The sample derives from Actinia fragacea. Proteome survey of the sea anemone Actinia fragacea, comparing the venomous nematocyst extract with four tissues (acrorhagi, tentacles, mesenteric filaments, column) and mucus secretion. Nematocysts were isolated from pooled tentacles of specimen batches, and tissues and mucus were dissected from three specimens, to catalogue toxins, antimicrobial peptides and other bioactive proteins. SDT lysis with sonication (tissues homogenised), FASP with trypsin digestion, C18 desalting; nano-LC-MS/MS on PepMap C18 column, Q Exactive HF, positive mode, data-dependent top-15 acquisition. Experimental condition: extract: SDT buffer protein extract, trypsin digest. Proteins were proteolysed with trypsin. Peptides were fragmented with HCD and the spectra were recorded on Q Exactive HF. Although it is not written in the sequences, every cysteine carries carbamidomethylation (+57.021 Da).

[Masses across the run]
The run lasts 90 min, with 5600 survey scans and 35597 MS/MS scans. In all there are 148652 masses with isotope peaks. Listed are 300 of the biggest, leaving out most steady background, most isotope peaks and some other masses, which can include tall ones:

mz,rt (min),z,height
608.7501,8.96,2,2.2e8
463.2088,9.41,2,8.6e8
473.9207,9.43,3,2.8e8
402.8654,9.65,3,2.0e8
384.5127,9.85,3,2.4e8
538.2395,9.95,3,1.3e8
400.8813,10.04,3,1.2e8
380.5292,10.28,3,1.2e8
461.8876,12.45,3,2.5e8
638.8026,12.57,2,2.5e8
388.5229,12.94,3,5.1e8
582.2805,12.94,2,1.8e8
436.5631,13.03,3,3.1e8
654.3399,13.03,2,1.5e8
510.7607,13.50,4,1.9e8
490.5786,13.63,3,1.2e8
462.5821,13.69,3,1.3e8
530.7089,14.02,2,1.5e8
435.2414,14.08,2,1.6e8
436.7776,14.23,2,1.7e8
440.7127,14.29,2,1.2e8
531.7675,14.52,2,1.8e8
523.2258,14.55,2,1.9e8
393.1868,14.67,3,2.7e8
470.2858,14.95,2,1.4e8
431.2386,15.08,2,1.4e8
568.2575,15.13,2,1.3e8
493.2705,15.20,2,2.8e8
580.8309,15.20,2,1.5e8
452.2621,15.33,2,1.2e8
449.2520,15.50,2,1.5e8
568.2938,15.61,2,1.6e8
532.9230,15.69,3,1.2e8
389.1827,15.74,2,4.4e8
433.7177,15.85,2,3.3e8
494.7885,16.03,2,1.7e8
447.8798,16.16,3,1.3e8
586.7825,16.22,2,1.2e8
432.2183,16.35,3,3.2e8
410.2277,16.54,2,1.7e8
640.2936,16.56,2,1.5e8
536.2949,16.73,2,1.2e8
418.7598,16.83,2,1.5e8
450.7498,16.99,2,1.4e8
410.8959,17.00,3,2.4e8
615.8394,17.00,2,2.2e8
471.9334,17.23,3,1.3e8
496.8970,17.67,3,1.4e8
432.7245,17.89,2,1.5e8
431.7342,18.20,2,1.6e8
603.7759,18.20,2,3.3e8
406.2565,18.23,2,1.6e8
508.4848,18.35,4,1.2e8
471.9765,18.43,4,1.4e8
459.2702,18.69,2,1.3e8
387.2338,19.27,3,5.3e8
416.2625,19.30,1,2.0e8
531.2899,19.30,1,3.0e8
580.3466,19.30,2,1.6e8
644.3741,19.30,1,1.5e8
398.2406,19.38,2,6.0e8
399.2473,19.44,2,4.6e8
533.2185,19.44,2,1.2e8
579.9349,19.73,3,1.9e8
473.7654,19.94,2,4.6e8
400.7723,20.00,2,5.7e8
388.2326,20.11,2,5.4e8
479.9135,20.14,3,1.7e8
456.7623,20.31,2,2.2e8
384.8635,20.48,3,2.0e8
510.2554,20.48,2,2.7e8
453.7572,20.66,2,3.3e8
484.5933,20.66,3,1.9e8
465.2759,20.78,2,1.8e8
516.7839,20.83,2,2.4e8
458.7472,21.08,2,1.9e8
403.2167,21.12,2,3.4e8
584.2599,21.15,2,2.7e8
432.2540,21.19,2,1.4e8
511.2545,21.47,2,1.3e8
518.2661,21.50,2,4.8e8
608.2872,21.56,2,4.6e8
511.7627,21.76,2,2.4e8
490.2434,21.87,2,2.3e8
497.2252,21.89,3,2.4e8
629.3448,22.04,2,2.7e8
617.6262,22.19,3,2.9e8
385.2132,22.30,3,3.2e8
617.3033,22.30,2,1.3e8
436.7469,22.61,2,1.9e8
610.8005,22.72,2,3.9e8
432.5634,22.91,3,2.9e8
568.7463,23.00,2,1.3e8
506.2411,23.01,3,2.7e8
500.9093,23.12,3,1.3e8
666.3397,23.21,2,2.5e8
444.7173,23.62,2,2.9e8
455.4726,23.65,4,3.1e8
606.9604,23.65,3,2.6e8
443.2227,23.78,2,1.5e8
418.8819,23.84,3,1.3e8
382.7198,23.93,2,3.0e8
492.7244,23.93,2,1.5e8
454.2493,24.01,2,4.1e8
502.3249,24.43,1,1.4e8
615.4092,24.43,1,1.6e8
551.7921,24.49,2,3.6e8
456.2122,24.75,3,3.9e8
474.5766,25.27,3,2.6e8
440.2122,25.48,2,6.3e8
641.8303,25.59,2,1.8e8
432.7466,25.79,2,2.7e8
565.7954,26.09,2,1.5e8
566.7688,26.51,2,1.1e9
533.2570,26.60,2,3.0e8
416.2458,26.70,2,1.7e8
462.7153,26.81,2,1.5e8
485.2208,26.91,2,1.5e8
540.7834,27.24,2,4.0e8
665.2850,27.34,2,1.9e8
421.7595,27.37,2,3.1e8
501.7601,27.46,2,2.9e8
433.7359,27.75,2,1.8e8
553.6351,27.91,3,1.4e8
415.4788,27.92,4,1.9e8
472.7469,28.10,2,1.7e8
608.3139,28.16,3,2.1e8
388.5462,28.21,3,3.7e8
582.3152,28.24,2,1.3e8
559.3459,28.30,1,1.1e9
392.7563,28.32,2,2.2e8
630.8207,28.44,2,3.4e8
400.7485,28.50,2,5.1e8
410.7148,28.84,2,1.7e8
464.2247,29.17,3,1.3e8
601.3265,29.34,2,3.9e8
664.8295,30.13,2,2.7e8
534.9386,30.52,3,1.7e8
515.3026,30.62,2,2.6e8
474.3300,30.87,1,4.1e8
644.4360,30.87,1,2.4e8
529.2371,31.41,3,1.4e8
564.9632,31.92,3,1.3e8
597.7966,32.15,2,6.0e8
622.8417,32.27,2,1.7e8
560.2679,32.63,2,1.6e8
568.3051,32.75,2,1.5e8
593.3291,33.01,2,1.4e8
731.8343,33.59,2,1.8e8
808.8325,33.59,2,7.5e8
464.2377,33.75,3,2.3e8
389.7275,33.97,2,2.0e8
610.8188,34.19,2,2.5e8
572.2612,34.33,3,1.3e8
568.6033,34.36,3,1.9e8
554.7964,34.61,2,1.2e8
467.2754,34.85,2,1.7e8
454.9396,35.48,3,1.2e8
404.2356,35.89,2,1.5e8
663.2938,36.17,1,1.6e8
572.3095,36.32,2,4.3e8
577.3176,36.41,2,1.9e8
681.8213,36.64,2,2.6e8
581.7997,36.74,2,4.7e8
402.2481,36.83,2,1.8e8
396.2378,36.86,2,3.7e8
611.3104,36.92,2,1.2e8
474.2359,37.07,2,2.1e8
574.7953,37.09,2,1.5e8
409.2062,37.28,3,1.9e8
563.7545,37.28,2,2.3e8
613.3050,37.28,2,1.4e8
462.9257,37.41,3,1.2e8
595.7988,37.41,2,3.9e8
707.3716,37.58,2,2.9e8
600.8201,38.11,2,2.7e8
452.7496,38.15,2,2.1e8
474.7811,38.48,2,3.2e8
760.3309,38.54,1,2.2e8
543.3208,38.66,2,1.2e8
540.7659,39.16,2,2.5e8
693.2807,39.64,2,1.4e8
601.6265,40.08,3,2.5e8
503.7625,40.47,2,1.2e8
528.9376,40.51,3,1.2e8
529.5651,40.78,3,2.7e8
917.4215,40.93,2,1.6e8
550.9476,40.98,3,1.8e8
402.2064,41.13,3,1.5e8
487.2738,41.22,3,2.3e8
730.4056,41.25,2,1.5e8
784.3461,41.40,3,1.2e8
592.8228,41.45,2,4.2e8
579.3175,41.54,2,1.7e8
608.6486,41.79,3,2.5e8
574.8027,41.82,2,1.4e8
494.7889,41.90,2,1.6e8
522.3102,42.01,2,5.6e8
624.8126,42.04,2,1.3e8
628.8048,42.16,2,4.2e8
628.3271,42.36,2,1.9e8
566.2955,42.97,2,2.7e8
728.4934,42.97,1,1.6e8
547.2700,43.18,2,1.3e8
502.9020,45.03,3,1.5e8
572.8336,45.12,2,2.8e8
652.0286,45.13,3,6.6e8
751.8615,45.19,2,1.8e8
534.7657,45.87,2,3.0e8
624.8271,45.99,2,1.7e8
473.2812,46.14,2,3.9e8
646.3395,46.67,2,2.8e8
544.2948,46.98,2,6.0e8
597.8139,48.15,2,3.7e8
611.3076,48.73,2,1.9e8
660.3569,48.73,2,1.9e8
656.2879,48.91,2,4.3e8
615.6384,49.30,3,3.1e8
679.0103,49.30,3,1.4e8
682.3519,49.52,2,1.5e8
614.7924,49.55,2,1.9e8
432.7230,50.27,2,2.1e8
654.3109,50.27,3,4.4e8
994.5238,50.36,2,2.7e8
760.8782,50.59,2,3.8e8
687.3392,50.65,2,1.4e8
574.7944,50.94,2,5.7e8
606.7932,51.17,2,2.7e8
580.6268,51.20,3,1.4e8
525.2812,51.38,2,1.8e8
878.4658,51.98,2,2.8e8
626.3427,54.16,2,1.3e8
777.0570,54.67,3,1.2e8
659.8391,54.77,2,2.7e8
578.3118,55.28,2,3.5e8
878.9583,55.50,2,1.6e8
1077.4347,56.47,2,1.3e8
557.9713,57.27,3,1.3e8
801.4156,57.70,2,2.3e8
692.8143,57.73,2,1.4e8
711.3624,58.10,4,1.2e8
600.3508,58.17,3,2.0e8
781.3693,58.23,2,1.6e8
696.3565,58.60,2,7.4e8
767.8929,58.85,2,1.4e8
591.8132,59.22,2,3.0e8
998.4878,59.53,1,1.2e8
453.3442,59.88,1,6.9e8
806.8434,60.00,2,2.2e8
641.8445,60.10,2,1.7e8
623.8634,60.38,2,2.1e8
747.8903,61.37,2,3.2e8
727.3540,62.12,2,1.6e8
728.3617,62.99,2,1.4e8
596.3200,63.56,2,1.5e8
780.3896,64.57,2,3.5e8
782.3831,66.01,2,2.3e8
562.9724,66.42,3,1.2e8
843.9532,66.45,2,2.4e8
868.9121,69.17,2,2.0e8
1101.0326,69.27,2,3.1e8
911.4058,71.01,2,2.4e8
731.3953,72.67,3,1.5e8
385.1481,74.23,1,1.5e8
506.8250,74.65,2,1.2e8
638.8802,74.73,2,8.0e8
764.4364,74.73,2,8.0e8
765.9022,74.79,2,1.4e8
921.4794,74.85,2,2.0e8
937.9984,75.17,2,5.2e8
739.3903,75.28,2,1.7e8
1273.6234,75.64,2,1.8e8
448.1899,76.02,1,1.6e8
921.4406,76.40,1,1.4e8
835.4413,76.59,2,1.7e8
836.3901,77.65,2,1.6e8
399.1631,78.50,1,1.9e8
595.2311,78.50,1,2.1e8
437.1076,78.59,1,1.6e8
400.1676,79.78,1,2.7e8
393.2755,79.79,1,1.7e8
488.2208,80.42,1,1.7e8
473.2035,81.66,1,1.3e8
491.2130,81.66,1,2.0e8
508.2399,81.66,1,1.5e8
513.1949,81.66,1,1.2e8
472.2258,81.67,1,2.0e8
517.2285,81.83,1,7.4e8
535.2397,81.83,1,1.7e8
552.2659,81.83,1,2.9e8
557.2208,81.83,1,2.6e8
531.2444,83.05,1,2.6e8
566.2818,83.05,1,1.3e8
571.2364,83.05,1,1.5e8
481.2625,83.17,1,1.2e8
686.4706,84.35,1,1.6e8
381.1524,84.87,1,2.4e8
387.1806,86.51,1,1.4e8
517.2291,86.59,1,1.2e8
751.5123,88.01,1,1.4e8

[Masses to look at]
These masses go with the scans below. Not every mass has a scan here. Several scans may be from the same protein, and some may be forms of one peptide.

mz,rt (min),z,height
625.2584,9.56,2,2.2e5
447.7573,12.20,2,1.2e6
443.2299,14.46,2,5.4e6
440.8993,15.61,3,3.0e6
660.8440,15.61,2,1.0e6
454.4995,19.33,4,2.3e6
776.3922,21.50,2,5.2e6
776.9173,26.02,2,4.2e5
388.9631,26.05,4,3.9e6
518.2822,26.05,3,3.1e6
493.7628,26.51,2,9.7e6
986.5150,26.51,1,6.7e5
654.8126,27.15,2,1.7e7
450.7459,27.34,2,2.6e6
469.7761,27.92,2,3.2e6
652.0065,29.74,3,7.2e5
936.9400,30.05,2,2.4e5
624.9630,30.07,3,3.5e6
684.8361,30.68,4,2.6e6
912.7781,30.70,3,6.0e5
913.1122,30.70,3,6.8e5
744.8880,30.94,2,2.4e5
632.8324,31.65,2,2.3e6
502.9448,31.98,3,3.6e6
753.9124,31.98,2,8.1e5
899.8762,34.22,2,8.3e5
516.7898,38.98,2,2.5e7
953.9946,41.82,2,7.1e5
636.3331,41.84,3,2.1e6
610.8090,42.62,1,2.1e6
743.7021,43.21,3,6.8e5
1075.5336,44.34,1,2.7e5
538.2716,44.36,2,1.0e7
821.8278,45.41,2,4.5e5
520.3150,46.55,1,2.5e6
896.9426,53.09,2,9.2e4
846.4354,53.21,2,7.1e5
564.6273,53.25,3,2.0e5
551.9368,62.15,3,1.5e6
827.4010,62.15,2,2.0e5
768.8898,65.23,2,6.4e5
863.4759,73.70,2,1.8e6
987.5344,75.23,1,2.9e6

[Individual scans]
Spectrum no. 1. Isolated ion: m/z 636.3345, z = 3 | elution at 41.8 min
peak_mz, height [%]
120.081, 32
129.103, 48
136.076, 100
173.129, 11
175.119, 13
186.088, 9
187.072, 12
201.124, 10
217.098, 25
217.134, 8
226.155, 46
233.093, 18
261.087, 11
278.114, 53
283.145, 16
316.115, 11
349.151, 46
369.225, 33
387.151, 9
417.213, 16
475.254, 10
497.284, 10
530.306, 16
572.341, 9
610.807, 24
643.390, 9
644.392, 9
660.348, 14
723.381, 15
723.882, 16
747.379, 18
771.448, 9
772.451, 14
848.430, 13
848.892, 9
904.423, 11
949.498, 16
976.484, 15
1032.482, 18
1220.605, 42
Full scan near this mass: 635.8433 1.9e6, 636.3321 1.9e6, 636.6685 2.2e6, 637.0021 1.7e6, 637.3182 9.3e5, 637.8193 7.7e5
Annotation: 175.119 y1; 369.225 y3; 497.284 y4; 660.348 y5; 747.379 y6; 848.430 y7; 976.484 y9; 1220.605 y11; 610.807 y11++; 723.381 y13++; 278.114 b2; 349.151 b3; 261.087 b2-NH3; 186.088 NA internal; 226.155 PK internal; 120.081 Imm-F; 136.076 Imm-Y; 723.882 y13++ isotope
Best candidate: YNAIPKPFGATSYQPPR, confident
From: PDZ and LIM domain protein 5-like isoform X2 (LOC116308055, A0A6P8J3P7, Actinia tenebrosa)

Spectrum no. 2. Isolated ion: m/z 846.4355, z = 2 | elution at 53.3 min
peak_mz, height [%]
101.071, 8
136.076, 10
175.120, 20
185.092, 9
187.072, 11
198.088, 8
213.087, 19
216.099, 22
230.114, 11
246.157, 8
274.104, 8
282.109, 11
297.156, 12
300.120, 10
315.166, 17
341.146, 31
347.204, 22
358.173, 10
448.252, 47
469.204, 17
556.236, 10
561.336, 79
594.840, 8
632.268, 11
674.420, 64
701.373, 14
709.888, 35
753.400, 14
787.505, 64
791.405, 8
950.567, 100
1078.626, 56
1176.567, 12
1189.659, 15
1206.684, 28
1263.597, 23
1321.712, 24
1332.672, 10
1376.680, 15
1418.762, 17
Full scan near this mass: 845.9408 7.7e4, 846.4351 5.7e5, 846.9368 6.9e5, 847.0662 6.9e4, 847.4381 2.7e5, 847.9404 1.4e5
Annotation: 175.120 y1; 246.157 y2; 347.204 y3; 448.252 y4; 561.336 y5; 674.420 y6; 787.505 y7; 950.567 y8; 1078.626 y9; 1206.684 y10; 1321.712 y11; 1418.762 y12; 709.888 y12++; 753.400 y13++; 187.072 b2; 274.104 b3; 1189.659 y10-NH3; 594.840 y10-H2O++; 701.373 y12-NH3++; 185.092 SP internal; 213.087 PD internal; 282.109 N(deam)SP-H2O internal; 300.120 N(deam)SP internal; 341.146 PDQ internal; 469.204 PDQQ internal; 632.268 PDQQY internal; 101.071 Imm-Q; 136.076 Imm-Y
Best candidate: AN(deam)SPDQQYLILTTAR, confident
From: Vacuolar protein sorting-associated protein 35 (LOC116306444, A0A6P8IYX6, Actinia tenebrosa)

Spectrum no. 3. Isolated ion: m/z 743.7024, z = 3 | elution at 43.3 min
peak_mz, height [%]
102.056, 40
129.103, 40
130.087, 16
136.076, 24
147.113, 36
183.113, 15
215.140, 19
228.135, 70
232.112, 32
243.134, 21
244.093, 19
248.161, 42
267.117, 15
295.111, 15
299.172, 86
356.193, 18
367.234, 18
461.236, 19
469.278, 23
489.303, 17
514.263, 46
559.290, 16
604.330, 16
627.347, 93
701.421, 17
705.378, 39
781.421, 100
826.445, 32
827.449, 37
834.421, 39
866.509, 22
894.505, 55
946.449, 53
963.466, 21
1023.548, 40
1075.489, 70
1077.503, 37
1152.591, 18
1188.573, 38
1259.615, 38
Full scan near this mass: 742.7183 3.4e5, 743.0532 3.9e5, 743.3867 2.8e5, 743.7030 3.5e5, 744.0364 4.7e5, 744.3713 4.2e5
Annotation: 147.113 y1; 248.161 y2; 489.303 y4; 604.330 y5; 705.378 y6; 834.421 y7; 963.466 y8; 1077.503 y9; 514.263 b4; 627.347 b5; 781.421 b7; 894.505 b8; 1023.548 b9; 1152.591 b10; 129.103 y1-H2O; 130.087 y1-NH3; 866.509 a8; 215.140 IT internal; 243.134 LE internal; 244.093 EN internal; 102.056 Imm-E
Best candidate: IREDLPGLEENEETDQITK, confident
From: Vacuolar protein sorting-associated protein 35 (LOC116306444, A0A6P8IYX6, Actinia tenebrosa)
Probably co-isolated: INALEDELQNEAK (2+), giving 228.135 b2; 299.172 b3; 461.236 y4; 946.449 y8; 1075.489 y9; 1188.573 y10; 1259.615 y11

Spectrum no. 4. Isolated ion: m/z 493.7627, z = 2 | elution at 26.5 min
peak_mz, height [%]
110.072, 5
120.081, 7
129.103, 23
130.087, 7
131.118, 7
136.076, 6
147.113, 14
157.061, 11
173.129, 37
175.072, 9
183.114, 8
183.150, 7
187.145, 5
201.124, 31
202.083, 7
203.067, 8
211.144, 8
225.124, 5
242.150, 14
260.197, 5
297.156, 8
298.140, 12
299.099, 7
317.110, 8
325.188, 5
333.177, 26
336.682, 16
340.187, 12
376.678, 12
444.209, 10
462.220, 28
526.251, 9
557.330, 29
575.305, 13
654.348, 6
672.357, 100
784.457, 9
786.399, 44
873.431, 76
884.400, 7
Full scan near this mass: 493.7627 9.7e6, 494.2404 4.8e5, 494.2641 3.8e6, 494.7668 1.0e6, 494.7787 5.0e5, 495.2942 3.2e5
Annotation: 147.113 y1; 260.197 y2; 557.330 y5; 784.457 y8; 203.067 b2; 317.110 b4; 129.103 y1-H2O; 130.087 y1-NH3; 299.099 b4-H2O; 175.072 a2
Best candidate: SDGGIPAEIK, fairly confident
From: Vacuolar protein sorting-associated protein 35 (LOC116306444, A0A6P8IYX6, Actinia tenebrosa)

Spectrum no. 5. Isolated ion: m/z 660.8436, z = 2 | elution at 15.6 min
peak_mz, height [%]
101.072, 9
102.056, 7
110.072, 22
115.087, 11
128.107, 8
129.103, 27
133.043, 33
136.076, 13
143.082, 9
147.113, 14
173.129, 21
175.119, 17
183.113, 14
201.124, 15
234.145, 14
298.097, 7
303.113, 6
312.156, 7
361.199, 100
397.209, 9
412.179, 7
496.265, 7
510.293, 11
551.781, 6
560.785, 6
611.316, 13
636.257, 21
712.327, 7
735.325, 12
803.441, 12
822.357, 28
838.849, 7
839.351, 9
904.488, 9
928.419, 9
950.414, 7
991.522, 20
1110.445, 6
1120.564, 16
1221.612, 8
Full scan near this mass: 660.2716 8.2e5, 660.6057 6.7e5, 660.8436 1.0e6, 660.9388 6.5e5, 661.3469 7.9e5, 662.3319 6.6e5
Annotation: 147.113 y1; 234.145 y2; 397.209 y3; 510.293 y4; 803.441 y7; 904.488 y8; 991.522 y9; 496.265 y9++; 1120.564 y10; 560.785 y10++; 1221.612 y11; 611.316 y11++; 201.124 b2; 712.327 b7; 129.103 y1-H2O; 551.781 y10-H2O++; 183.113 b2-H2O; 312.156 b3-H2O; 173.129 a2; 102.056 Imm-E; 110.072 Imm-H; 136.076 Imm-Y
Best candidate: VTESTGHVLYSK, confident
From: Transmembrane emp24 domain-containing protein 10-like (LOC116291098, A0A6P8HEC6, Actinia tenebrosa)

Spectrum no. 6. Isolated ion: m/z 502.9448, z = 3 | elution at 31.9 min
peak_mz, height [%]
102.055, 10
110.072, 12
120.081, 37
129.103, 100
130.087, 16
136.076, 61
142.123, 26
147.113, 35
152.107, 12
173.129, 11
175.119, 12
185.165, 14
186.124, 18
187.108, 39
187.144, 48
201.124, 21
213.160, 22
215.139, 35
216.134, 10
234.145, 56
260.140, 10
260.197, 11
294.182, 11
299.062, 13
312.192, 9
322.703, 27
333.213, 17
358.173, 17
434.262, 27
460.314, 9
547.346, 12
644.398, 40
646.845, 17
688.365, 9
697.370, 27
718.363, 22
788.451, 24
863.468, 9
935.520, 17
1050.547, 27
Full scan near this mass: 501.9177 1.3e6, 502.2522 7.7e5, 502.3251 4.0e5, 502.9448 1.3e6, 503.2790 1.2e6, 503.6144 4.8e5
Annotation: 147.113 y1; 234.145 y2; 333.213 y3; 434.262 y4; 547.346 y5; 644.398 y6; 322.703 y6++; 788.451 y8; 935.520 y9; 1050.547 y10; 646.845 y13++; 697.370 y14++; 215.139 b2; 129.103 y1-H2O; 130.087 y1-NH3; 216.134 y2-H2O; 688.365 y14-H2O++; 187.144 a2; 173.129 TV-CO internal; 186.124 GK internal; 187.108 VS internal; 201.124 TV internal; 294.182 PLT-H2O internal; 312.192 PLT internal; 358.173 GGKD internal; 120.081 Imm-F
Best candidate: LTGGKDFGSPLTVSK, confident
From: PDZ and LIM domain protein 5-like isoform X2 (LOC116308055, A0A6P8J3P7, Actinia tenebrosa)

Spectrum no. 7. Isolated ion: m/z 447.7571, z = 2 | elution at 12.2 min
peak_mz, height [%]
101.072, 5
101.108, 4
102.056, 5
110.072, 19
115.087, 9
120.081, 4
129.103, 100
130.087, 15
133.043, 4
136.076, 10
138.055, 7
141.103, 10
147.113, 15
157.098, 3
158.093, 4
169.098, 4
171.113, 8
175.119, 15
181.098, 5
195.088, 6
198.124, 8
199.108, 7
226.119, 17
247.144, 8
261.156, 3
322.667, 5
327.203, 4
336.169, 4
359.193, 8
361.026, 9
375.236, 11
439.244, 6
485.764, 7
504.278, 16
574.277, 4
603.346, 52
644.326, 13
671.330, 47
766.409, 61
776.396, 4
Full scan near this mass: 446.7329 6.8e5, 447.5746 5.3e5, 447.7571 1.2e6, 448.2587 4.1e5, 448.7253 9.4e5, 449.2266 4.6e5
Annotation: 175.119 y1; 375.236 y3; 504.278 y4; 603.346 y5; 766.409 y6; 158.093 y1-NH3; 101.108 a1; 439.244 precursor-NH3++; 102.056 Imm-E; 136.076 Imm-Y
Best candidate: KYVESIR, confident
From: Probable S-adenosylmethionine-dependent methyltransferase At5g37990 (LOC116308440, A0A6P8JE39, Actinia tenebrosa)

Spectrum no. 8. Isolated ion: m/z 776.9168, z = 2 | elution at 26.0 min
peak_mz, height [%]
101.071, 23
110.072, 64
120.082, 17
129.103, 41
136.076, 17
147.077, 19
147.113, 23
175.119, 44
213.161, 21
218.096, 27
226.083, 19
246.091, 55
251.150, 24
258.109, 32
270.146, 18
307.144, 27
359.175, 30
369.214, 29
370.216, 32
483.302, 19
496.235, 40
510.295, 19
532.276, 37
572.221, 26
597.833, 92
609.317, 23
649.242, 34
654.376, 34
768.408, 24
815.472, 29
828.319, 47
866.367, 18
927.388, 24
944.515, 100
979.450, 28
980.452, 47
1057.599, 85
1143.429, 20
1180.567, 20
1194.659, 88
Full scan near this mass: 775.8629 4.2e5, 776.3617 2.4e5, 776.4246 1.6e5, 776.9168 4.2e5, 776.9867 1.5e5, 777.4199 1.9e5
Annotation: 175.119 y1; 815.472 y7; 944.515 y8; 1057.599 y9; 1194.659 y10; 597.833 y10++; 654.376 y11++; 246.091 b2; 359.175 b3; 496.235 b4; 609.317 b5; 218.096 a2; 768.408 precursor-NH3++; 251.150 IH internal; 258.109 QE internal; 101.071 Imm-Q; 110.072 Imm-H
Best candidate: NMIHIEAQEAIKR, confident
From: PDZ and LIM domain protein 5-like isoform X2 (LOC116308055, A0A6P8J3P7, Actinia tenebrosa)

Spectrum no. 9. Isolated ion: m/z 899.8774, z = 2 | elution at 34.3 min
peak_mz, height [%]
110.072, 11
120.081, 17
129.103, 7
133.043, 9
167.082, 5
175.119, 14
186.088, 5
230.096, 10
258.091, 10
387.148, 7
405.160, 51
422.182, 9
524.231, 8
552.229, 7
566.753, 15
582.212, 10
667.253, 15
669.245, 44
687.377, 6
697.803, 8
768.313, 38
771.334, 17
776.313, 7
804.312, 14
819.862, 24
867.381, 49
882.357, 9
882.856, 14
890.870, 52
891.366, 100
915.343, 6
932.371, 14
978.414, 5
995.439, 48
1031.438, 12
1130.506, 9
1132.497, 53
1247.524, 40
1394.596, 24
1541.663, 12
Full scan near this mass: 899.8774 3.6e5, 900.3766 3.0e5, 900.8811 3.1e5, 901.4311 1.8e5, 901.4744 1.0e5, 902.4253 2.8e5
Annotation: 175.119 y1; 422.182 y3; 582.212 y4; 669.245 y5; 768.313 y6; 867.381 y7; 995.439 y8; 1132.497 y9; 566.753 y9++; 1247.524 y10; 1394.596 y11; 697.803 y11++; 1541.663 y12; 771.334 y12++; 819.862 y13++; 258.091 b2; 405.160 b3; 552.229 b4; 667.253 b5; 804.312 b6; 932.371 b7; 1031.438 b8; 1130.506 b9; 978.414 y8-NH3; 387.148 b3-H2O; 915.343 b7-NH3; 133.043 a1; 230.096 a2; 524.231 a4; 890.870 precursor-H2O++; 891.366 precursor-NH3++; 110.072 Imm-H; 120.081 Imm-F
Best candidate: CPFFDHQVVSCSCR, confident
From: Macrophage scavenger receptor types I and II-like (LOC116295359, A0A6P8HUD5, Actinia tenebrosa)

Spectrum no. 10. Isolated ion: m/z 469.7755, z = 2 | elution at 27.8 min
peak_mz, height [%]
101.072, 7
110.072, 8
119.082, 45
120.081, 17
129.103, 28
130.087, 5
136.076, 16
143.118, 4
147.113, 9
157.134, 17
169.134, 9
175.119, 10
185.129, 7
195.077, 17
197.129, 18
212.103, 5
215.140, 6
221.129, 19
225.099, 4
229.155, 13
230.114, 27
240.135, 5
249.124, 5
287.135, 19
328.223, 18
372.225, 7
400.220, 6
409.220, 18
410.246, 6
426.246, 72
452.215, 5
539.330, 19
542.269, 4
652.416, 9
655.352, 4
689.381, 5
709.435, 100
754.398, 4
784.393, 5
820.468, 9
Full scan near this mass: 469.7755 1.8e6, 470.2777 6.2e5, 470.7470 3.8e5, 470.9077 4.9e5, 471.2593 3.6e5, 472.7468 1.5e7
Annotation: 175.119 y1; 426.246 y4; 539.330 y5; 652.416 y6; 709.435 y7; 230.114 b2; 287.135 b3; 400.220 b4; 409.220 y4-NH3; 820.468 y8-NH3; 212.103 b2-H2O; 372.225 a4; 101.072 Imm-Q
Best candidate: TQGLIPGPR, confident
From: Probable S-adenosylmethionine-dependent methyltransferase At5g37990 (LOC116308440, A0A6P8JE39, Actinia tenebrosa)

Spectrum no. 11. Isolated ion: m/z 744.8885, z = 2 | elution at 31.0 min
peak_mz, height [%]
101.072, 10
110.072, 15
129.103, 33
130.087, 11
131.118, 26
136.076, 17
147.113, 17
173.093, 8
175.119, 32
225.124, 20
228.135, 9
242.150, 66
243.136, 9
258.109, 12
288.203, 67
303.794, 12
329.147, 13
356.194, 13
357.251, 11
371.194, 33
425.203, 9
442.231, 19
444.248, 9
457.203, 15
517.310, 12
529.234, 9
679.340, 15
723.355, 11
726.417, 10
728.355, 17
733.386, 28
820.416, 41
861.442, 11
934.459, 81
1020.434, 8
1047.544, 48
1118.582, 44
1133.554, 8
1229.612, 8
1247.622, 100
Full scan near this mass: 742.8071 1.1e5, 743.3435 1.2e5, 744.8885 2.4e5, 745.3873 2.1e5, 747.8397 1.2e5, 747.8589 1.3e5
Annotation: 175.119 y1; 288.203 y2; 517.310 y4; 733.386 y6; 820.416 y7; 934.459 y8; 1047.544 y9; 1118.582 y10; 1247.622 y11; 242.150 b2; 371.194 b3; 442.231 b4; 1229.612 y11-H2O; 679.340 y12-H2O++; 225.124 b2-NH3; 425.203 b4-NH3; 228.135 LN internal; 258.109 QE internal; 329.147 QEA internal; 101.072 Imm-Q
Best candidate: LQEALNSSETQLR, confident
From: Centromere protein F-like (LOC116305814, A0A6P8IWA4, Actinia tenebrosa)

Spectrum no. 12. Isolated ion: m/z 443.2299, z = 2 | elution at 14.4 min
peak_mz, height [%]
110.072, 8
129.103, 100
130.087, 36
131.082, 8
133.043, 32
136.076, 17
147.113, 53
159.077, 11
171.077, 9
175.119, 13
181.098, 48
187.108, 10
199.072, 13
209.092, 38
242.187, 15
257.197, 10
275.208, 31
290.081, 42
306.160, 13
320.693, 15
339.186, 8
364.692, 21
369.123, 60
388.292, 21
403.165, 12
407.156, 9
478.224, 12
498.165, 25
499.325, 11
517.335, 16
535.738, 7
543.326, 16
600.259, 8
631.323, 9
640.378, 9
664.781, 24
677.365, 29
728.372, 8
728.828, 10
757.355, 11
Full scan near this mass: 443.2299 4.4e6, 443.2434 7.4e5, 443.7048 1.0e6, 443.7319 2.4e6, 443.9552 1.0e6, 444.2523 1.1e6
Annotation: 147.113 y1; 275.208 y2; 388.292 y3; 517.335 y4; 677.365 y5; 339.186 y5++; 209.092 b2; 369.123 b3; 498.165 b4; 129.103 y1-H2O; 130.087 y1-NH3; 257.197 y2-H2O; 499.325 y4-H2O; 181.098 a2; 242.187 LK internal; 290.081 CE internal; 403.165 CEL internal; 133.043 Imm-C(cam)
Best candidate: (pyro)-QPCELKK, confident
From: NPC intracellular cholesterol transporter 2-like (LOC116295019, A0A6P8HQC9, Actinia tenebrosa)

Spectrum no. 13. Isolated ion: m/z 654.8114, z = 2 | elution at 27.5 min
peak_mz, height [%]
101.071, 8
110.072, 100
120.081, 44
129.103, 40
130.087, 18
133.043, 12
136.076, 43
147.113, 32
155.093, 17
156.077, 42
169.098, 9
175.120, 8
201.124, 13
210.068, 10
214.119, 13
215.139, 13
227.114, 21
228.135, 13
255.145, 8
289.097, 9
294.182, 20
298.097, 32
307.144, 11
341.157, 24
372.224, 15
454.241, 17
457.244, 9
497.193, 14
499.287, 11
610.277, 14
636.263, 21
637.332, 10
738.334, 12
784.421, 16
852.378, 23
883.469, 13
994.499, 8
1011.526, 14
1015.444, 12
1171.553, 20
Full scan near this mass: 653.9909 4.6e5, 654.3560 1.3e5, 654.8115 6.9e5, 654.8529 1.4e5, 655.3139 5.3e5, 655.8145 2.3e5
Annotation: nothing assigned
Best candidate: unidentified

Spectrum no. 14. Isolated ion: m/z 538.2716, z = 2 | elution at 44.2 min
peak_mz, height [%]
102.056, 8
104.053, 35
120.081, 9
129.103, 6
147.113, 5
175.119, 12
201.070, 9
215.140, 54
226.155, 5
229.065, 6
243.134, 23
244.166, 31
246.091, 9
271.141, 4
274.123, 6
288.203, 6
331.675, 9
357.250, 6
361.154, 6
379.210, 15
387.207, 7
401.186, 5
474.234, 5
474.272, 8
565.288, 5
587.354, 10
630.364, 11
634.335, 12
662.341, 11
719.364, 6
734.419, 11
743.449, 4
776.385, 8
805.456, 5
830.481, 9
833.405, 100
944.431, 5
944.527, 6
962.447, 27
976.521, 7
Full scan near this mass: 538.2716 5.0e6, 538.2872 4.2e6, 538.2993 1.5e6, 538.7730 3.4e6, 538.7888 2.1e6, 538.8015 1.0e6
Annotation: 175.119 y1; 379.210 y3; 565.288 y4; 662.341 y5; 331.675 y5++; 719.364 y6; 776.385 y7; 833.405 y8; 962.447 y9; 243.134 b2; 944.431 y9-H2O; 215.140 a2; 102.056 Imm-E; 120.081 Imm-F
Best candidate: LEGGGPWGFR, confident
From: PDZ and LIM domain protein 5-like isoform X2 (LOC116308055, A0A6P8J3P7, Actinia tenebrosa)

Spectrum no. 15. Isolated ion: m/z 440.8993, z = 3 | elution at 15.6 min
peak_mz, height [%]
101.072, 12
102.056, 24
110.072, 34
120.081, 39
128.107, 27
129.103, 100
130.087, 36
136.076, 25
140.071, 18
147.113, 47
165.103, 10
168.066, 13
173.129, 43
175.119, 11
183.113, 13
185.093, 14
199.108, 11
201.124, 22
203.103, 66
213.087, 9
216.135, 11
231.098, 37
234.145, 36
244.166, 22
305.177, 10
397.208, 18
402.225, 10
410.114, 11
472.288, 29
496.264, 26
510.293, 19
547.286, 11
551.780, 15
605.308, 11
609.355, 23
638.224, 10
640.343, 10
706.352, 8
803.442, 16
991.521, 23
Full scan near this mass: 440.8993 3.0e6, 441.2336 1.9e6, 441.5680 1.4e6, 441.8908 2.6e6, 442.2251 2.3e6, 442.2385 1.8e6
Same neutral mass as scan 5, in a different charge state and at about the same time. Recurring here: that scan's b2, y1, y2, y3, y4, y7, y9 and y9++.
Annotation: 147.113 y1; 234.145 y2; 397.208 y3; 199.108 y3++; 510.293 y4; 803.442 y7; 402.225 y7++; 991.521 y9; 496.264 y9++; 201.124 b2; 129.103 y1-H2O; 130.087 y1-NH3; 216.135 y2-H2O; 551.780 y10-H2O++; 183.113 b2-H2O; 173.129 a2; 203.103 TE-CO internal; 213.087 TE-H2O internal; 231.098 TE internal; 102.056 Imm-E; 110.072 Imm-H; 136.076 Imm-Y
Best candidate: VTESTGHVLYSK, confident
From: Transmembrane emp24 domain-containing protein 10-like (LOC116291098, A0A6P8HEC6, Actinia tenebrosa)

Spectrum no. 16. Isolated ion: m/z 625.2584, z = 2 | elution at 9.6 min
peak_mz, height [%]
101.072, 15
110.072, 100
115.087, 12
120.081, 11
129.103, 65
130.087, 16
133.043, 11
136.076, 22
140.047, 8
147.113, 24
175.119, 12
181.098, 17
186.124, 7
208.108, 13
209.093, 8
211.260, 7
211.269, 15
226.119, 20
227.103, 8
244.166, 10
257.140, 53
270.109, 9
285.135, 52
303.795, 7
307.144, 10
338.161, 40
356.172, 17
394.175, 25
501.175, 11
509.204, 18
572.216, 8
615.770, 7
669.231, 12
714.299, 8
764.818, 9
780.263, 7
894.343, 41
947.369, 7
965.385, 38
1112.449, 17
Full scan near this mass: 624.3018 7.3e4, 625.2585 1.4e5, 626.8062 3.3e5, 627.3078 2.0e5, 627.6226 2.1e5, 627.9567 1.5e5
Annotation: 147.113 y1; 307.144 y2; 394.175 y3; 509.204 y4; 669.231 y5; 894.343 y7; 965.385 y8; 1112.449 y9; 285.135 b2; 356.172 b3; 129.103 y1-H2O; 130.087 y1-NH3; 780.263 y6-NH3; 947.369 y8-H2O; 338.161 b3-H2O; 257.140 a2; 226.119 PQ internal; 501.175 PQCN(deam) internal; 101.072 Imm-Q; 110.072 Imm-H; 120.081 Imm-F; 133.043 Imm-C(cam)
Best candidate: HFAPQCN(deam)SCK, confident
From: PDZ and LIM domain protein 5-like isoform X2 (LOC116308055, A0A6P8J3P7, Actinia tenebrosa)

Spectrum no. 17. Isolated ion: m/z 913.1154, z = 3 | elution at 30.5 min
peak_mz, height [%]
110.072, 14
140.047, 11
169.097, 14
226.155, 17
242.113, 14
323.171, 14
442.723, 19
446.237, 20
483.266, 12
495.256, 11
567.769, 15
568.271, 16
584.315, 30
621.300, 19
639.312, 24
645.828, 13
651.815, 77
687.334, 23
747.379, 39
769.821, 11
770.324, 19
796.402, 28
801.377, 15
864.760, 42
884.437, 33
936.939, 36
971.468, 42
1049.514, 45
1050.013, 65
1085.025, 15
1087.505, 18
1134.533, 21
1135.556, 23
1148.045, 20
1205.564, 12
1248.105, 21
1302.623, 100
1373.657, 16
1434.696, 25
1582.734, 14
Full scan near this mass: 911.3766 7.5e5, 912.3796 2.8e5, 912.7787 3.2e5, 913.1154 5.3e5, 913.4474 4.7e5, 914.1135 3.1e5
Annotation: 483.266 y5; 584.315 y6; 747.379 y7; 884.437 y8; 442.723 y8++; 971.468 y9; 1134.533 y10; 567.769 y10++; 1205.564 y11; 1302.623 y12; 651.815 y12++; 1373.657 y13; 687.334 y13++; 801.377 y15++; 936.939 y18++; 1049.514 y20++; 1085.025 y21++; 1248.105 y24++; 864.760 y25+++; 242.113 b3; 568.271 b6; 639.312 b7; 1434.696 b15; 621.300 b7-H2O; 169.097 AP internal; 226.155 PK internal; 323.171 PPQ internal; 495.256 PPQTA internal; 110.072 Imm-H; 1050.013 y20++ isotope
Best candidate: SGPPQTAPKPSSPMAPAYSHYTGGPPR as its M+1 isotope, confident
From: PDZ and LIM domain protein 5-like isoform X2 (LOC116308055, A0A6P8J3P7, Actinia tenebrosa)

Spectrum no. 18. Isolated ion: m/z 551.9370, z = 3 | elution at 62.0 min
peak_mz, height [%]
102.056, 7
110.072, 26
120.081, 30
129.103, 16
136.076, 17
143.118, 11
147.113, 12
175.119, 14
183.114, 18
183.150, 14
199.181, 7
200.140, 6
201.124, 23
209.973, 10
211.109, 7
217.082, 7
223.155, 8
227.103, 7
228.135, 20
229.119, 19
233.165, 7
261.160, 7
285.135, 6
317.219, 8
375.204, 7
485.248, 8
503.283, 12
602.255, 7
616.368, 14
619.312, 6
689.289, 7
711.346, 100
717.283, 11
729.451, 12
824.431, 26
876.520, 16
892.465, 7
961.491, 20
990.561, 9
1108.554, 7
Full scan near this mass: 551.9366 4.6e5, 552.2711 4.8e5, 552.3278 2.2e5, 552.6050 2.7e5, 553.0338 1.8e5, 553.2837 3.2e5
Annotation: 175.119 y1; 485.248 y3; 711.346 y5; 824.431 y6; 961.491 y7; 1108.554 y8; 229.119 b2; 211.109 b2-H2O; 201.124 a2; 217.082 DT internal; 227.103 PE internal; 285.135 FH internal; 102.056 Imm-E; 110.072 Imm-H; 120.081 Imm-F; 136.076 Imm-Y
Best candidate: IDTSEFHIPEFYR, confident
From: Heme-binding protein 1 (LOC116293997, A0A6P8HXH4, Actinia tenebrosa)

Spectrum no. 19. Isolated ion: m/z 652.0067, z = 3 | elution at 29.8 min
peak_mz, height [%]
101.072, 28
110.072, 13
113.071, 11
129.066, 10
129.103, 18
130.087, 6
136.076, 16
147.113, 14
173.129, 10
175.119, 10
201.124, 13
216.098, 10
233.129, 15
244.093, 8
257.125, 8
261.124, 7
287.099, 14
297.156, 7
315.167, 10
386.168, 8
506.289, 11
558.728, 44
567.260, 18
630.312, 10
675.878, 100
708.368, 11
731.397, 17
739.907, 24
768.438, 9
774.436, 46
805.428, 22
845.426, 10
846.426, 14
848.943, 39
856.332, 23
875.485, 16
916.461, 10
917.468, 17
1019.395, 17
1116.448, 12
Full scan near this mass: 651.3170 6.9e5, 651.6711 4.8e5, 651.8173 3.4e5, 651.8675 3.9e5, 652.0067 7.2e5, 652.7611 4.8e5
Annotation: 175.119 y1; 768.438 y8; 506.289 y10++; 675.878 y13++; 739.907 y14++; 805.428 y15++; 848.943 y16++; 129.066 b2; 257.125 b3; 731.397 y14-NH3++; 101.072 a2; 216.098 GAS internal
Best candidate: AGQSMQPIESRPGASLAPR as its M+1 isotope, fairly confident
From: Uncharacterized protein LOC116301037 (LOC116301037, A0A6P8IGJ0, Actinia tenebrosa)

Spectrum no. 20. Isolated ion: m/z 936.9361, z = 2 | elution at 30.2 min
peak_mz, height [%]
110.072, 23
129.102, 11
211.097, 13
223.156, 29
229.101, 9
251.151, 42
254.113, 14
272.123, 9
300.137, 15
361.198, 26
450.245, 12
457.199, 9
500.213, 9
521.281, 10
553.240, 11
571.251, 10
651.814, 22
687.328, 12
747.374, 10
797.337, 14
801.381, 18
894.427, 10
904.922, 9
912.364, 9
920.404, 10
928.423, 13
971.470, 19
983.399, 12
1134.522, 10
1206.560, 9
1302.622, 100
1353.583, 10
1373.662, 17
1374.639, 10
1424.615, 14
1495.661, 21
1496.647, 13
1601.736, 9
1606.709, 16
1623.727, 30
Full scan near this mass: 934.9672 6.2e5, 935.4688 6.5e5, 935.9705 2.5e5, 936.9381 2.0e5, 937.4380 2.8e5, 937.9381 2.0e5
Annotation: 747.374 y7; 971.470 y9; 1134.522 y10; 1302.622 y12; 651.814 y12++; 1373.662 y13; 687.328 y13++; 801.381 y15++; 272.123 b3; 500.213 b5; 571.251 b6; 1601.736 b16; 254.113 b3-H2O; 553.240 b6-H2O; 928.423 precursor-NH3++; 229.101 PM internal; 300.137 PMA internal; 110.072 Imm-H
Best candidate: PSSPMAPAYSHYTGGPPR, fairly confident
From: PDZ and LIM domain protein 5-like isoform X2 (LOC116308055, A0A6P8J3P7, Actinia tenebrosa)

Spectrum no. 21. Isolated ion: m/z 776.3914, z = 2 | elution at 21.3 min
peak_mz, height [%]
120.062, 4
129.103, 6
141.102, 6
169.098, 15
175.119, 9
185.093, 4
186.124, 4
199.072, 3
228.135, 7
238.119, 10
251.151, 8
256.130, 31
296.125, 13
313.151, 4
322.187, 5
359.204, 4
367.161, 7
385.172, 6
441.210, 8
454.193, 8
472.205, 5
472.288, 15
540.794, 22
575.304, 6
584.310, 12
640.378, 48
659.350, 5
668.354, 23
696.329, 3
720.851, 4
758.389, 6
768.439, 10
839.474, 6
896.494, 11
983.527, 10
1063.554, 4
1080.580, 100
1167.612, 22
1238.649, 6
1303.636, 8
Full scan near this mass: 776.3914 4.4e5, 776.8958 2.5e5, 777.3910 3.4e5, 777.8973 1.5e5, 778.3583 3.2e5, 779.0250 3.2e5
Annotation: 175.119 y1; 472.288 y4; 640.378 y6; 768.439 y7; 839.474 y8; 896.494 y9; 983.527 y10; 1080.580 y11; 540.794 y11++; 1167.612 y12; 584.310 y12++; 1238.649 y13; 668.354 y14++; 385.172 b4; 472.205 b5; 1063.554 y11-NH3; 575.304 y12-H2O++; 659.350 y14-H2O++; 199.072 b2-H2O; 296.125 b3-H2O; 367.161 b4-H2O; 454.193 b5-H2O; 141.102 PA-CO internal; 169.098 PA internal; 185.093 SP internal; 238.119 SPA-H2O internal; 256.130 SPA internal; 313.151 PSGA internal; 441.210 PSGAQ internal
Best candidate: Q(deam)SPASPSGAQPAPTVR, confident
From: PDZ and LIM domain protein 5-like isoform X2 (LOC116308055, A0A6P8J3P7, Actinia tenebrosa)

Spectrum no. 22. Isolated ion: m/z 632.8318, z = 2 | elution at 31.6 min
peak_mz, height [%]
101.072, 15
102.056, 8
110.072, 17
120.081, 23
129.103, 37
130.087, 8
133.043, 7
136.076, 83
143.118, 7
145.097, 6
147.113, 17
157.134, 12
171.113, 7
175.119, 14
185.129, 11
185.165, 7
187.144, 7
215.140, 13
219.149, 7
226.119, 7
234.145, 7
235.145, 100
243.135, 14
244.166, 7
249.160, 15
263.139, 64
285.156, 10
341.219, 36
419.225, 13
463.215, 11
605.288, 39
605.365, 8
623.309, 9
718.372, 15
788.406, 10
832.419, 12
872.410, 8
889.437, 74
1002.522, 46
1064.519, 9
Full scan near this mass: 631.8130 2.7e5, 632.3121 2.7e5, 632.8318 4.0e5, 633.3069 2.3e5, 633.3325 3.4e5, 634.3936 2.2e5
Annotation: 147.113 y1; 234.145 y2; 419.225 y4; 605.288 y6; 718.372 y7; 832.419 y8; 889.437 y9; 1002.522 y10; 263.139 b2; 129.103 y1-H2O; 130.087 y1-NH3; 872.410 y9-NH3; 235.145 a2; 143.118 IG-CO internal; 171.113 IG internal; 285.156 IGN internal; 102.056 Imm-E; 136.076 Imm-Y
Best candidate: VYIGNLGENASK, confident
From: Serine/arginine-rich splicing factor 7-like (LOC116302679, A0A6P8IND4, Actinia tenebrosa)

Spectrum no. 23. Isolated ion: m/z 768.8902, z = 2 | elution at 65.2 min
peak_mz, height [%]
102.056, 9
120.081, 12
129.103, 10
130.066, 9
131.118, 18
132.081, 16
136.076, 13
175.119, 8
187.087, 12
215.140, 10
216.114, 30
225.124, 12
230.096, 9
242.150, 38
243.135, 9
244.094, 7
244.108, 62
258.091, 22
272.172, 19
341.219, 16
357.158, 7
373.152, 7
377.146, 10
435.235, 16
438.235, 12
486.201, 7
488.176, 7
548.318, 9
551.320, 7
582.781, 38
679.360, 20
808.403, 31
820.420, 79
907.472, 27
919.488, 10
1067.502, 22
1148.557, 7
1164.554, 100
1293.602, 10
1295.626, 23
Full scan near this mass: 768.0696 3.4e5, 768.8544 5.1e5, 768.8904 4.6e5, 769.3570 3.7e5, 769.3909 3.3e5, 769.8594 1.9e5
Annotation: 438.235 y4; 551.320 y5; 820.420 y8; 919.488 y9; 1148.557 y11; 1295.626 y12; 242.150 b2; 129.103 y1-H2O; 225.124 b2-NH3; 377.146 FND internal; 120.081 Imm-F
Best candidate: IQFNDVPGDIFSGK, fairly confident
From: Glucose-6-phosphate 1-dehydrogenase (LOC116289479, A0A6P8HAY2, Actinia tenebrosa)

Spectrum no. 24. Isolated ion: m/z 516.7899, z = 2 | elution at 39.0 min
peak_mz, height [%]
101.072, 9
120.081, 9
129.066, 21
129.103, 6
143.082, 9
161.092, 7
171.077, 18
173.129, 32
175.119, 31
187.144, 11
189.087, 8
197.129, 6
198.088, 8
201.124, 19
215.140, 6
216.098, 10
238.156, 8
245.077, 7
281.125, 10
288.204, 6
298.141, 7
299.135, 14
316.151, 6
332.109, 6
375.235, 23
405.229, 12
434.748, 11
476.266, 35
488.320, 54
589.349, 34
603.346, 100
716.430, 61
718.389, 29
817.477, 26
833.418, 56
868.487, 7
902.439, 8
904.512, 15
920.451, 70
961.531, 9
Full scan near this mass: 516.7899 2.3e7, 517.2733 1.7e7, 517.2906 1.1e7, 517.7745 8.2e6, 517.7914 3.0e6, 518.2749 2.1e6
Annotation: 288.204 y2; 375.235 y3; 488.320 y4; 603.346 y5; 716.430 y6; 817.477 y7; 904.512 y8; 961.531 y9; 129.066 b2; 216.098 b3; 198.088 b3-H2O; 299.135 b4-H2O; 101.072 a2; 161.092 ST-CO internal; 171.077 ST-H2O internal; 173.129 LS-CO internal; 187.144 TL-CO internal; 189.087 ST internal; 197.129 TL-H2O internal; 201.124 LS internal; 215.140 TL internal; 298.141 DLS-H2O internal; 316.151 DLS internal
Best candidate: AGSTLDLSVR(me), doubtful
From: PDZ and LIM domain protein 5-like isoform X2 (LOC116308055, A0A6P8J3P7, Actinia tenebrosa), if the peptide is right

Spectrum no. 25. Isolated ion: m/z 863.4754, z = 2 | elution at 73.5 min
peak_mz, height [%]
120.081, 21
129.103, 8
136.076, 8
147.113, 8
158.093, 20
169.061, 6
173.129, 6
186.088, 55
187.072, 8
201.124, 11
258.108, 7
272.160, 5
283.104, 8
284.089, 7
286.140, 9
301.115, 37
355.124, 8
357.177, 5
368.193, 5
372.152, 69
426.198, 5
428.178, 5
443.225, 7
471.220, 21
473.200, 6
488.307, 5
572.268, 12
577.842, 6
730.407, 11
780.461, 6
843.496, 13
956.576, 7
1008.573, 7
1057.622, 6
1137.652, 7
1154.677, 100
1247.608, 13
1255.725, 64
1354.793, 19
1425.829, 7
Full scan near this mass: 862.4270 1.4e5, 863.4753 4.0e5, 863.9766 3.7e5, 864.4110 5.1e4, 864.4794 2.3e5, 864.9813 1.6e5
Annotation: 147.113 y1; 488.307 y4; 730.407 y6; 843.496 y7; 956.576 y8; 1057.622 y9; 1154.677 y10; 577.842 y10++; 1255.725 y11; 1354.793 y12; 1425.829 y13; 186.088 b2; 301.115 b3; 372.152 b4; 471.220 b5; 572.268 b6; 129.103 y1-H2O; 1137.652 y10-NH3; 169.061 b2-NH3; 283.104 b3-H2O; 284.089 b3-NH3; 355.124 b4-NH3; 158.093 a2; 443.225 a5; 173.129 VT-CO internal; 187.072 AD internal; 201.124 VT internal; 258.108 ADA internal; 272.160 AVT internal; 286.140 DAV internal; 357.177 ADAV internal
Best candidate: NADAVTPTILNQLLDK, confident
From: Vacuolar protein sorting-associated protein 35 (LOC116306444, A0A6P8IYX6, Actinia tenebrosa)

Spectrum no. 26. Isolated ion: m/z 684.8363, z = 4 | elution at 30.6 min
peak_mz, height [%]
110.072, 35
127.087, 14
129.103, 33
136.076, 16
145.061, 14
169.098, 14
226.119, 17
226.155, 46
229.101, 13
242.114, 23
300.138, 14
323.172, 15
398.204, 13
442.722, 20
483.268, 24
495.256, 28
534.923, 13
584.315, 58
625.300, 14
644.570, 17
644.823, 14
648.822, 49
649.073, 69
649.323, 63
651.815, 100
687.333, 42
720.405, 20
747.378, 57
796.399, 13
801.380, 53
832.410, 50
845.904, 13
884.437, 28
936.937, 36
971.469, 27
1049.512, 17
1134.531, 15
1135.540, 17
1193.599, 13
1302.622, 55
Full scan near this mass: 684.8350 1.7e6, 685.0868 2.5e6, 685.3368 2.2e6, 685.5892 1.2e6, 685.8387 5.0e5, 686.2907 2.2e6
Compared with scan 20, the neutral mass is about 863.46 Da heavier. The peaks in common include that scan's y7, y9, y10, y12, y12++, y13++ and y15++.
Annotation: 483.268 y5; 584.315 y6; 747.378 y7; 884.437 y8; 442.722 y8++; 971.469 y9; 1134.531 y10; 1302.622 y12; 651.815 y12++; 687.333 y13++; 801.380 y15++; 936.937 y18++; 1049.512 y20++; 832.410 y24+++; 648.822 y25++++; 145.061 b2; 242.114 b3; 169.098 AP internal; 226.119 PQ internal; 226.155 PK internal; 229.101 PM internal; 300.138 PMA internal; 323.172 PPQ internal; 398.204 PQTA internal; 495.256 PPQTA internal; 110.072 Imm-H; 136.076 Imm-Y; 649.073 y25++++ isotope; 649.323 y25++++ 2nd isotope; 1135.540 y10 isotope
Best candidate: SGPPQTAPKPSSPMAPAYSHYTGGPPR, confident
From: PDZ and LIM domain protein 5-like isoform X2 (LOC116308055, A0A6P8J3P7, Actinia tenebrosa)

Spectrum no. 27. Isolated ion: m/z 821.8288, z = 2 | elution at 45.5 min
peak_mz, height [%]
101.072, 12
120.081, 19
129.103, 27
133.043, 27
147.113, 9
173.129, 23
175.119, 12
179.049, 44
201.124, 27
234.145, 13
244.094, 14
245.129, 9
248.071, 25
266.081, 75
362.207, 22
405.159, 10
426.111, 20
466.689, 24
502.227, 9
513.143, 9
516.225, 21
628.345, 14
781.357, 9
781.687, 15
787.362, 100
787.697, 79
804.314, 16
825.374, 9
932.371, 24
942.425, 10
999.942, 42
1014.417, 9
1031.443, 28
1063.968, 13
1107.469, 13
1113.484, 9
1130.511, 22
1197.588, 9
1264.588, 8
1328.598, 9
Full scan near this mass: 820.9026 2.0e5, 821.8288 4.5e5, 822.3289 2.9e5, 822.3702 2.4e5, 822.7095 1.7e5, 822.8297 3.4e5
Against scan 9, the neutral mass is about 156.10 Da lighter. The peaks in common include that scan's b3, b6, b7, b8 and b9. Shifted by that mass: that scan's y3 to 266.081 (y2 here), y4 to 426.111 (y3 here), y5 to 513.143 (y4 here).
Annotation: 179.049 y1; 266.081 y2; 426.111 y3; 513.143 y4; 405.159 b3; 804.314 b6; 932.371 b7; 466.689 b7++; 1031.443 b8; 516.225 b8++; 1130.511 b9; 248.071 y2-H2O; 1014.417 b8-NH3; 1113.484 b9-NH3; 133.043 a1; 245.129 PF internal; 101.072 Imm-Q; 120.081 Imm-F
Best candidate: CPFFDHQVVSCSC, confident
From: Macrophage scavenger receptor types I and II-like (LOC116295359, A0A6P8HUD5, Actinia tenebrosa)

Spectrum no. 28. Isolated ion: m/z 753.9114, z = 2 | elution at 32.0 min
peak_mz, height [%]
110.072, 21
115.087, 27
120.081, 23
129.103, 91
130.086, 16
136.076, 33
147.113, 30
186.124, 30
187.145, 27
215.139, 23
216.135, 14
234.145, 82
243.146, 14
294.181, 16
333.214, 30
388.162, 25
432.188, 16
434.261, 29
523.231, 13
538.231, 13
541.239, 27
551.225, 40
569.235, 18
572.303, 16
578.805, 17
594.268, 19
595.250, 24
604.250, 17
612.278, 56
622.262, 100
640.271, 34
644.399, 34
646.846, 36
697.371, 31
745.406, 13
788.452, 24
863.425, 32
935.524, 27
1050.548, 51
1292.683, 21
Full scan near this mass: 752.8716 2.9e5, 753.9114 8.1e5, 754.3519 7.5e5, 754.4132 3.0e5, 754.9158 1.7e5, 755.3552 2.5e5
Same neutral mass as scan 6, in a different charge state and at about the same time. Recurring here: that scan's y3, y4, y6, y8, y9, y10, y13++ and y14++.
Annotation: 147.113 y1; 234.145 y2; 333.214 y3; 434.261 y4; 644.399 y6; 788.452 y8; 935.524 y9; 1050.548 y10; 1292.683 y13; 646.846 y13++; 697.371 y14++; 215.139 b2; 572.303 b6; 863.425 b9; 129.103 y1-H2O; 130.086 y1-NH3; 216.135 y2-H2O; 578.805 b12-H2O++; 187.145 a2; 745.406 precursor-NH3++; 186.124 GK internal; 243.146 GGK internal; 120.081 Imm-F
Best candidate: LTGGKDFGSPLTVSK, confident
From: PDZ and LIM domain protein 5-like isoform X2 (LOC116308055, A0A6P8J3P7, Actinia tenebrosa)

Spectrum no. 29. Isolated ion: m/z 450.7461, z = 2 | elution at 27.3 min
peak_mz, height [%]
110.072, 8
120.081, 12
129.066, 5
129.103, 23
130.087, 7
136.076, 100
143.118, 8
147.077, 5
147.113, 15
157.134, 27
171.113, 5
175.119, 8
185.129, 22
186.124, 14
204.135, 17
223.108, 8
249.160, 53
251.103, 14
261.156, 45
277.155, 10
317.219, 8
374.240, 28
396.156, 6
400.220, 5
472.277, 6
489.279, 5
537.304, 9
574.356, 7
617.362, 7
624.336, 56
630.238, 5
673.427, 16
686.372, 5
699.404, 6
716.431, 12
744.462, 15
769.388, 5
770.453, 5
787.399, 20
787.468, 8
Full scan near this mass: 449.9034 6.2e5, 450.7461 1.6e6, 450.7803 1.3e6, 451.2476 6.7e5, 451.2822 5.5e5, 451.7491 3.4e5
Annotation: 147.113 y1; 204.135 y2; 261.156 y3; 374.240 y4; 537.304 y5; 624.336 y6; 787.399 y7; 277.155 b2; 129.103 y1-H2O; 130.087 y1-NH3; 186.124 y2-H2O; 769.388 y7-H2O; 249.160 a2; 143.118 IG-CO internal; 171.113 IG internal; 223.108 YS-CO internal; 251.103 YS internal; 136.076 Imm-Y
Best candidate: LYSYIGGK, confident
From: Heme-binding protein 1 (LOC116293997, A0A6P8HXH4, Actinia tenebrosa)

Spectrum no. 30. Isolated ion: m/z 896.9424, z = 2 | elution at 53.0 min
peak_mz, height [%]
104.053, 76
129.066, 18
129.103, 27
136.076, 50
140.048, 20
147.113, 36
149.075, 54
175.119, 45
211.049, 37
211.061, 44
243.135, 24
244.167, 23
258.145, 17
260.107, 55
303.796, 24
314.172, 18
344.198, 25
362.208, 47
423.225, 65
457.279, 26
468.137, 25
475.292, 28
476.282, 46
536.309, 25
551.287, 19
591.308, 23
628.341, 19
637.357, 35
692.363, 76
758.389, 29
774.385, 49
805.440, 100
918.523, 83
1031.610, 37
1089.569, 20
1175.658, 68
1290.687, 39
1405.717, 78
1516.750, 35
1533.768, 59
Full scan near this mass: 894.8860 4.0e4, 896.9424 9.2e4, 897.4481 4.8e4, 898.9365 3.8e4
Annotation: 175.119 y1; 476.282 y4; 591.308 y5; 692.363 y6; 805.440 y7; 918.523 y8; 1031.610 y9; 1175.658 y11; 1290.687 y12; 1405.717 y13; 1533.768 y14; 260.107 b2; 1516.750 y14-NH3; 758.389 y14-H2O++; 258.145 GSL internal; 104.053 Imm-M
Best candidate: MQQDDGSLLITDTSIR, confident
From: receptor protein-tyrosine kinase (LOC116302251, A0A6P8IKM8, Actinia tenebrosa)

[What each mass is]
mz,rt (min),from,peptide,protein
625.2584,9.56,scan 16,HFAPQCN(deam)SCK,PDZ and LIM domain protein 5-like isoform X2 (A0A6P8J3P7)
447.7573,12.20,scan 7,KYVESIR,Probable S-adenosylmethionine-dependent methyltransferase At5g37990 (A0A6P8JE39)
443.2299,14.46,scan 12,(pyro)-QPCELKK,NPC intracellular cholesterol transporter 2-like (A0A6P8HQC9)
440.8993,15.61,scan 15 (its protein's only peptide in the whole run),VTESTGHVLYSK,Transmembrane emp24 domain-containing protein 10-like (A0A6P8HEC6) (rests on one peptide)
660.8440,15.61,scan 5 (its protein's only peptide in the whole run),VTESTGHVLYSK,Transmembrane emp24 domain-containing protein 10-like (A0A6P8HEC6) (rests on one peptide)
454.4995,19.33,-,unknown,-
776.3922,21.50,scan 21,Q(deam)SPASPSGAQPAPTVR,PDZ and LIM domain protein 5-like isoform X2 (A0A6P8J3P7)
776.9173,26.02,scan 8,NMIHIEAQEAIKR,PDZ and LIM domain protein 5-like isoform X2 (A0A6P8J3P7)
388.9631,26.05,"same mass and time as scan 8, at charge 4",NMIHIEAQEAIKR,PDZ and LIM domain protein 5-like isoform X2 (A0A6P8J3P7)
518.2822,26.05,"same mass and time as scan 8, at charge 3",NMIHIEAQEAIKR,PDZ and LIM domain protein 5-like isoform X2 (A0A6P8J3P7)
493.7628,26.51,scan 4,SDGGIPAEIK,Vacuolar protein sorting-associated protein 35 (A0A6P8IYX6)
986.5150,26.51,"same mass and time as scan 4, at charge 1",SDGGIPAEIK,Vacuolar protein sorting-associated protein 35 (A0A6P8IYX6)
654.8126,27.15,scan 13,unknown,-
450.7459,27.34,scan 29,LYSYIGGK,Heme-binding protein 1 (A0A6P8HXH4)
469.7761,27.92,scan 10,TQGLIPGPR,Probable S-adenosylmethionine-dependent methyltransferase At5g37990 (A0A6P8JE39)
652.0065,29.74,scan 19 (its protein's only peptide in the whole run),AGQSMQPIESRPGASLAPR as its M+1 isotope,Uncharacterized protein LOC116301037 (A0A6P8IGJ0) (rests on one peptide)
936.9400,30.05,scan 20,PSSPMAPAYSHYTGGPPR,PDZ and LIM domain protein 5-like isoform X2 (A0A6P8J3P7)
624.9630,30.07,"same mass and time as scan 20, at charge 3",PSSPMAPAYSHYTGGPPR,PDZ and LIM domain protein 5-like isoform X2 (A0A6P8J3P7)
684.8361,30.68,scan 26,SGPPQTAPKPSSPMAPAYSHYTGGPPR,PDZ and LIM domain protein 5-like isoform X2 (A0A6P8J3P7)
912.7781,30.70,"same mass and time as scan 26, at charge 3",SGPPQTAPKPSSPMAPAYSHYTGGPPR,PDZ and LIM domain protein 5-like isoform X2 (A0A6P8J3P7)
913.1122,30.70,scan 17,SGPPQTAPKPSSPMAPAYSHYTGGPPR as its M+1 isotope,PDZ and LIM domain protein 5-like isoform X2 (A0A6P8J3P7)
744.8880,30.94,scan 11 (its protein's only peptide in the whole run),LQEALNSSETQLR,Centromere protein F-like (A0A6P8IWA4) (rests on one peptide)
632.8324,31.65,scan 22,VYIGNLGENASK,Serine/arginine-rich splicing factor 7-like (A0A6P8IND4)
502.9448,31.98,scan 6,LTGGKDFGSPLTVSK,PDZ and LIM domain protein 5-like isoform X2 (A0A6P8J3P7)
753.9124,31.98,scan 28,LTGGKDFGSPLTVSK,PDZ and LIM domain protein 5-like isoform X2 (A0A6P8J3P7)
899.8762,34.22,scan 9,CPFFDHQVVSCSCR,Macrophage scavenger receptor types I and II-like (A0A6P8HUD5)
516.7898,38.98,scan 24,AGSTLDLSVR(me) (only a guess),"PDZ and LIM domain protein 5-like isoform X2 (A0A6P8J3P7), if the peptide is right"
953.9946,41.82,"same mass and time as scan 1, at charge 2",YNAIPKPFGATSYQPPR,PDZ and LIM domain protein 5-like isoform X2 (A0A6P8J3P7)
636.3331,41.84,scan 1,YNAIPKPFGATSYQPPR,PDZ and LIM domain protein 5-like isoform X2 (A0A6P8J3P7)
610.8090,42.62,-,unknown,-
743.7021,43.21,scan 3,IREDLPGLEENEETDQITK,Vacuolar protein sorting-associated protein 35 (A0A6P8IYX6)
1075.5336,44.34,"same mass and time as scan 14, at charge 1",LEGGGPWGFR,PDZ and LIM domain protein 5-like isoform X2 (A0A6P8J3P7)
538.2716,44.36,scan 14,LEGGGPWGFR,PDZ and LIM domain protein 5-like isoform X2 (A0A6P8J3P7)
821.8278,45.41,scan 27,CPFFDHQVVSCSC,Macrophage scavenger receptor types I and II-like (A0A6P8HUD5)
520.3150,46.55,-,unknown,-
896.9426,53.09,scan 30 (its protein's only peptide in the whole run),MQQDDGSLLITDTSIR,receptor protein-tyrosine kinase (A0A6P8IKM8) (rests on one peptide)
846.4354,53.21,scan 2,AN(deam)SPDQQYLILTTAR,Vacuolar protein sorting-associated protein 35 (A0A6P8IYX6)
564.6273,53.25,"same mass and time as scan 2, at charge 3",AN(deam)SPDQQYLILTTAR,Vacuolar protein sorting-associated protein 35 (A0A6P8IYX6)
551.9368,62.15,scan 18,IDTSEFHIPEFYR,Heme-binding protein 1 (A0A6P8HXH4)
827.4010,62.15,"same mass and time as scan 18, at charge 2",IDTSEFHIPEFYR,Heme-binding protein 1 (A0A6P8HXH4)
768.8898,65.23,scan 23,IQFNDVPGDIFSGK,Glucose-6-phosphate 1-dehydrogenase (A0A6P8HAY2)
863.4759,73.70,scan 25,NADAVTPTILNQLLDK,Vacuolar protein sorting-associated protein 35 (A0A6P8IYX6)
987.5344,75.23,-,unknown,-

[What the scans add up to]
- Scans 1, 6, 8, 14, 16, 17, 20, 21, 26 and 28: 8 peptides of PDZ and LIM domain protein 5-like isoform X2 (LOC116308055, A0A6P8J3P7, Actinia tenebrosa). These scans cover residues 12-36, 64-76, 113-172 and 467-476 of its 586 residues. Scan 24 may belong here too.
- Scans 2, 3, 4 and 25: 4 peptides of Vacuolar protein sorting-associated protein 35 (LOC116306444, A0A6P8IYX6, Actinia tenebrosa). These scans cover residues 316-325, 502-516 and 736-770 of its 798 residues.
- Scans 7 and 10: 2 peptides of Probable S-adenosylmethionine-dependent methyltransferase At5g37990 (LOC116308440, A0A6P8JE39, Actinia tenebrosa). These scans cover residues 109-117 and 315-321 of its 386 residues.
- Scans 9 and 27: 2 peptides of Macrophage scavenger receptor types I and II-like (LOC116295359, A0A6P8HUD5, Actinia tenebrosa). These scans cover residues 116-129 of its 174 residues.
- Scans 18 and 29: 2 peptides of Heme-binding protein 1 (LOC116293997, A0A6P8HXH4, Actinia tenebrosa). These scans cover residues 13-25 and 68-75 of its 223 residues.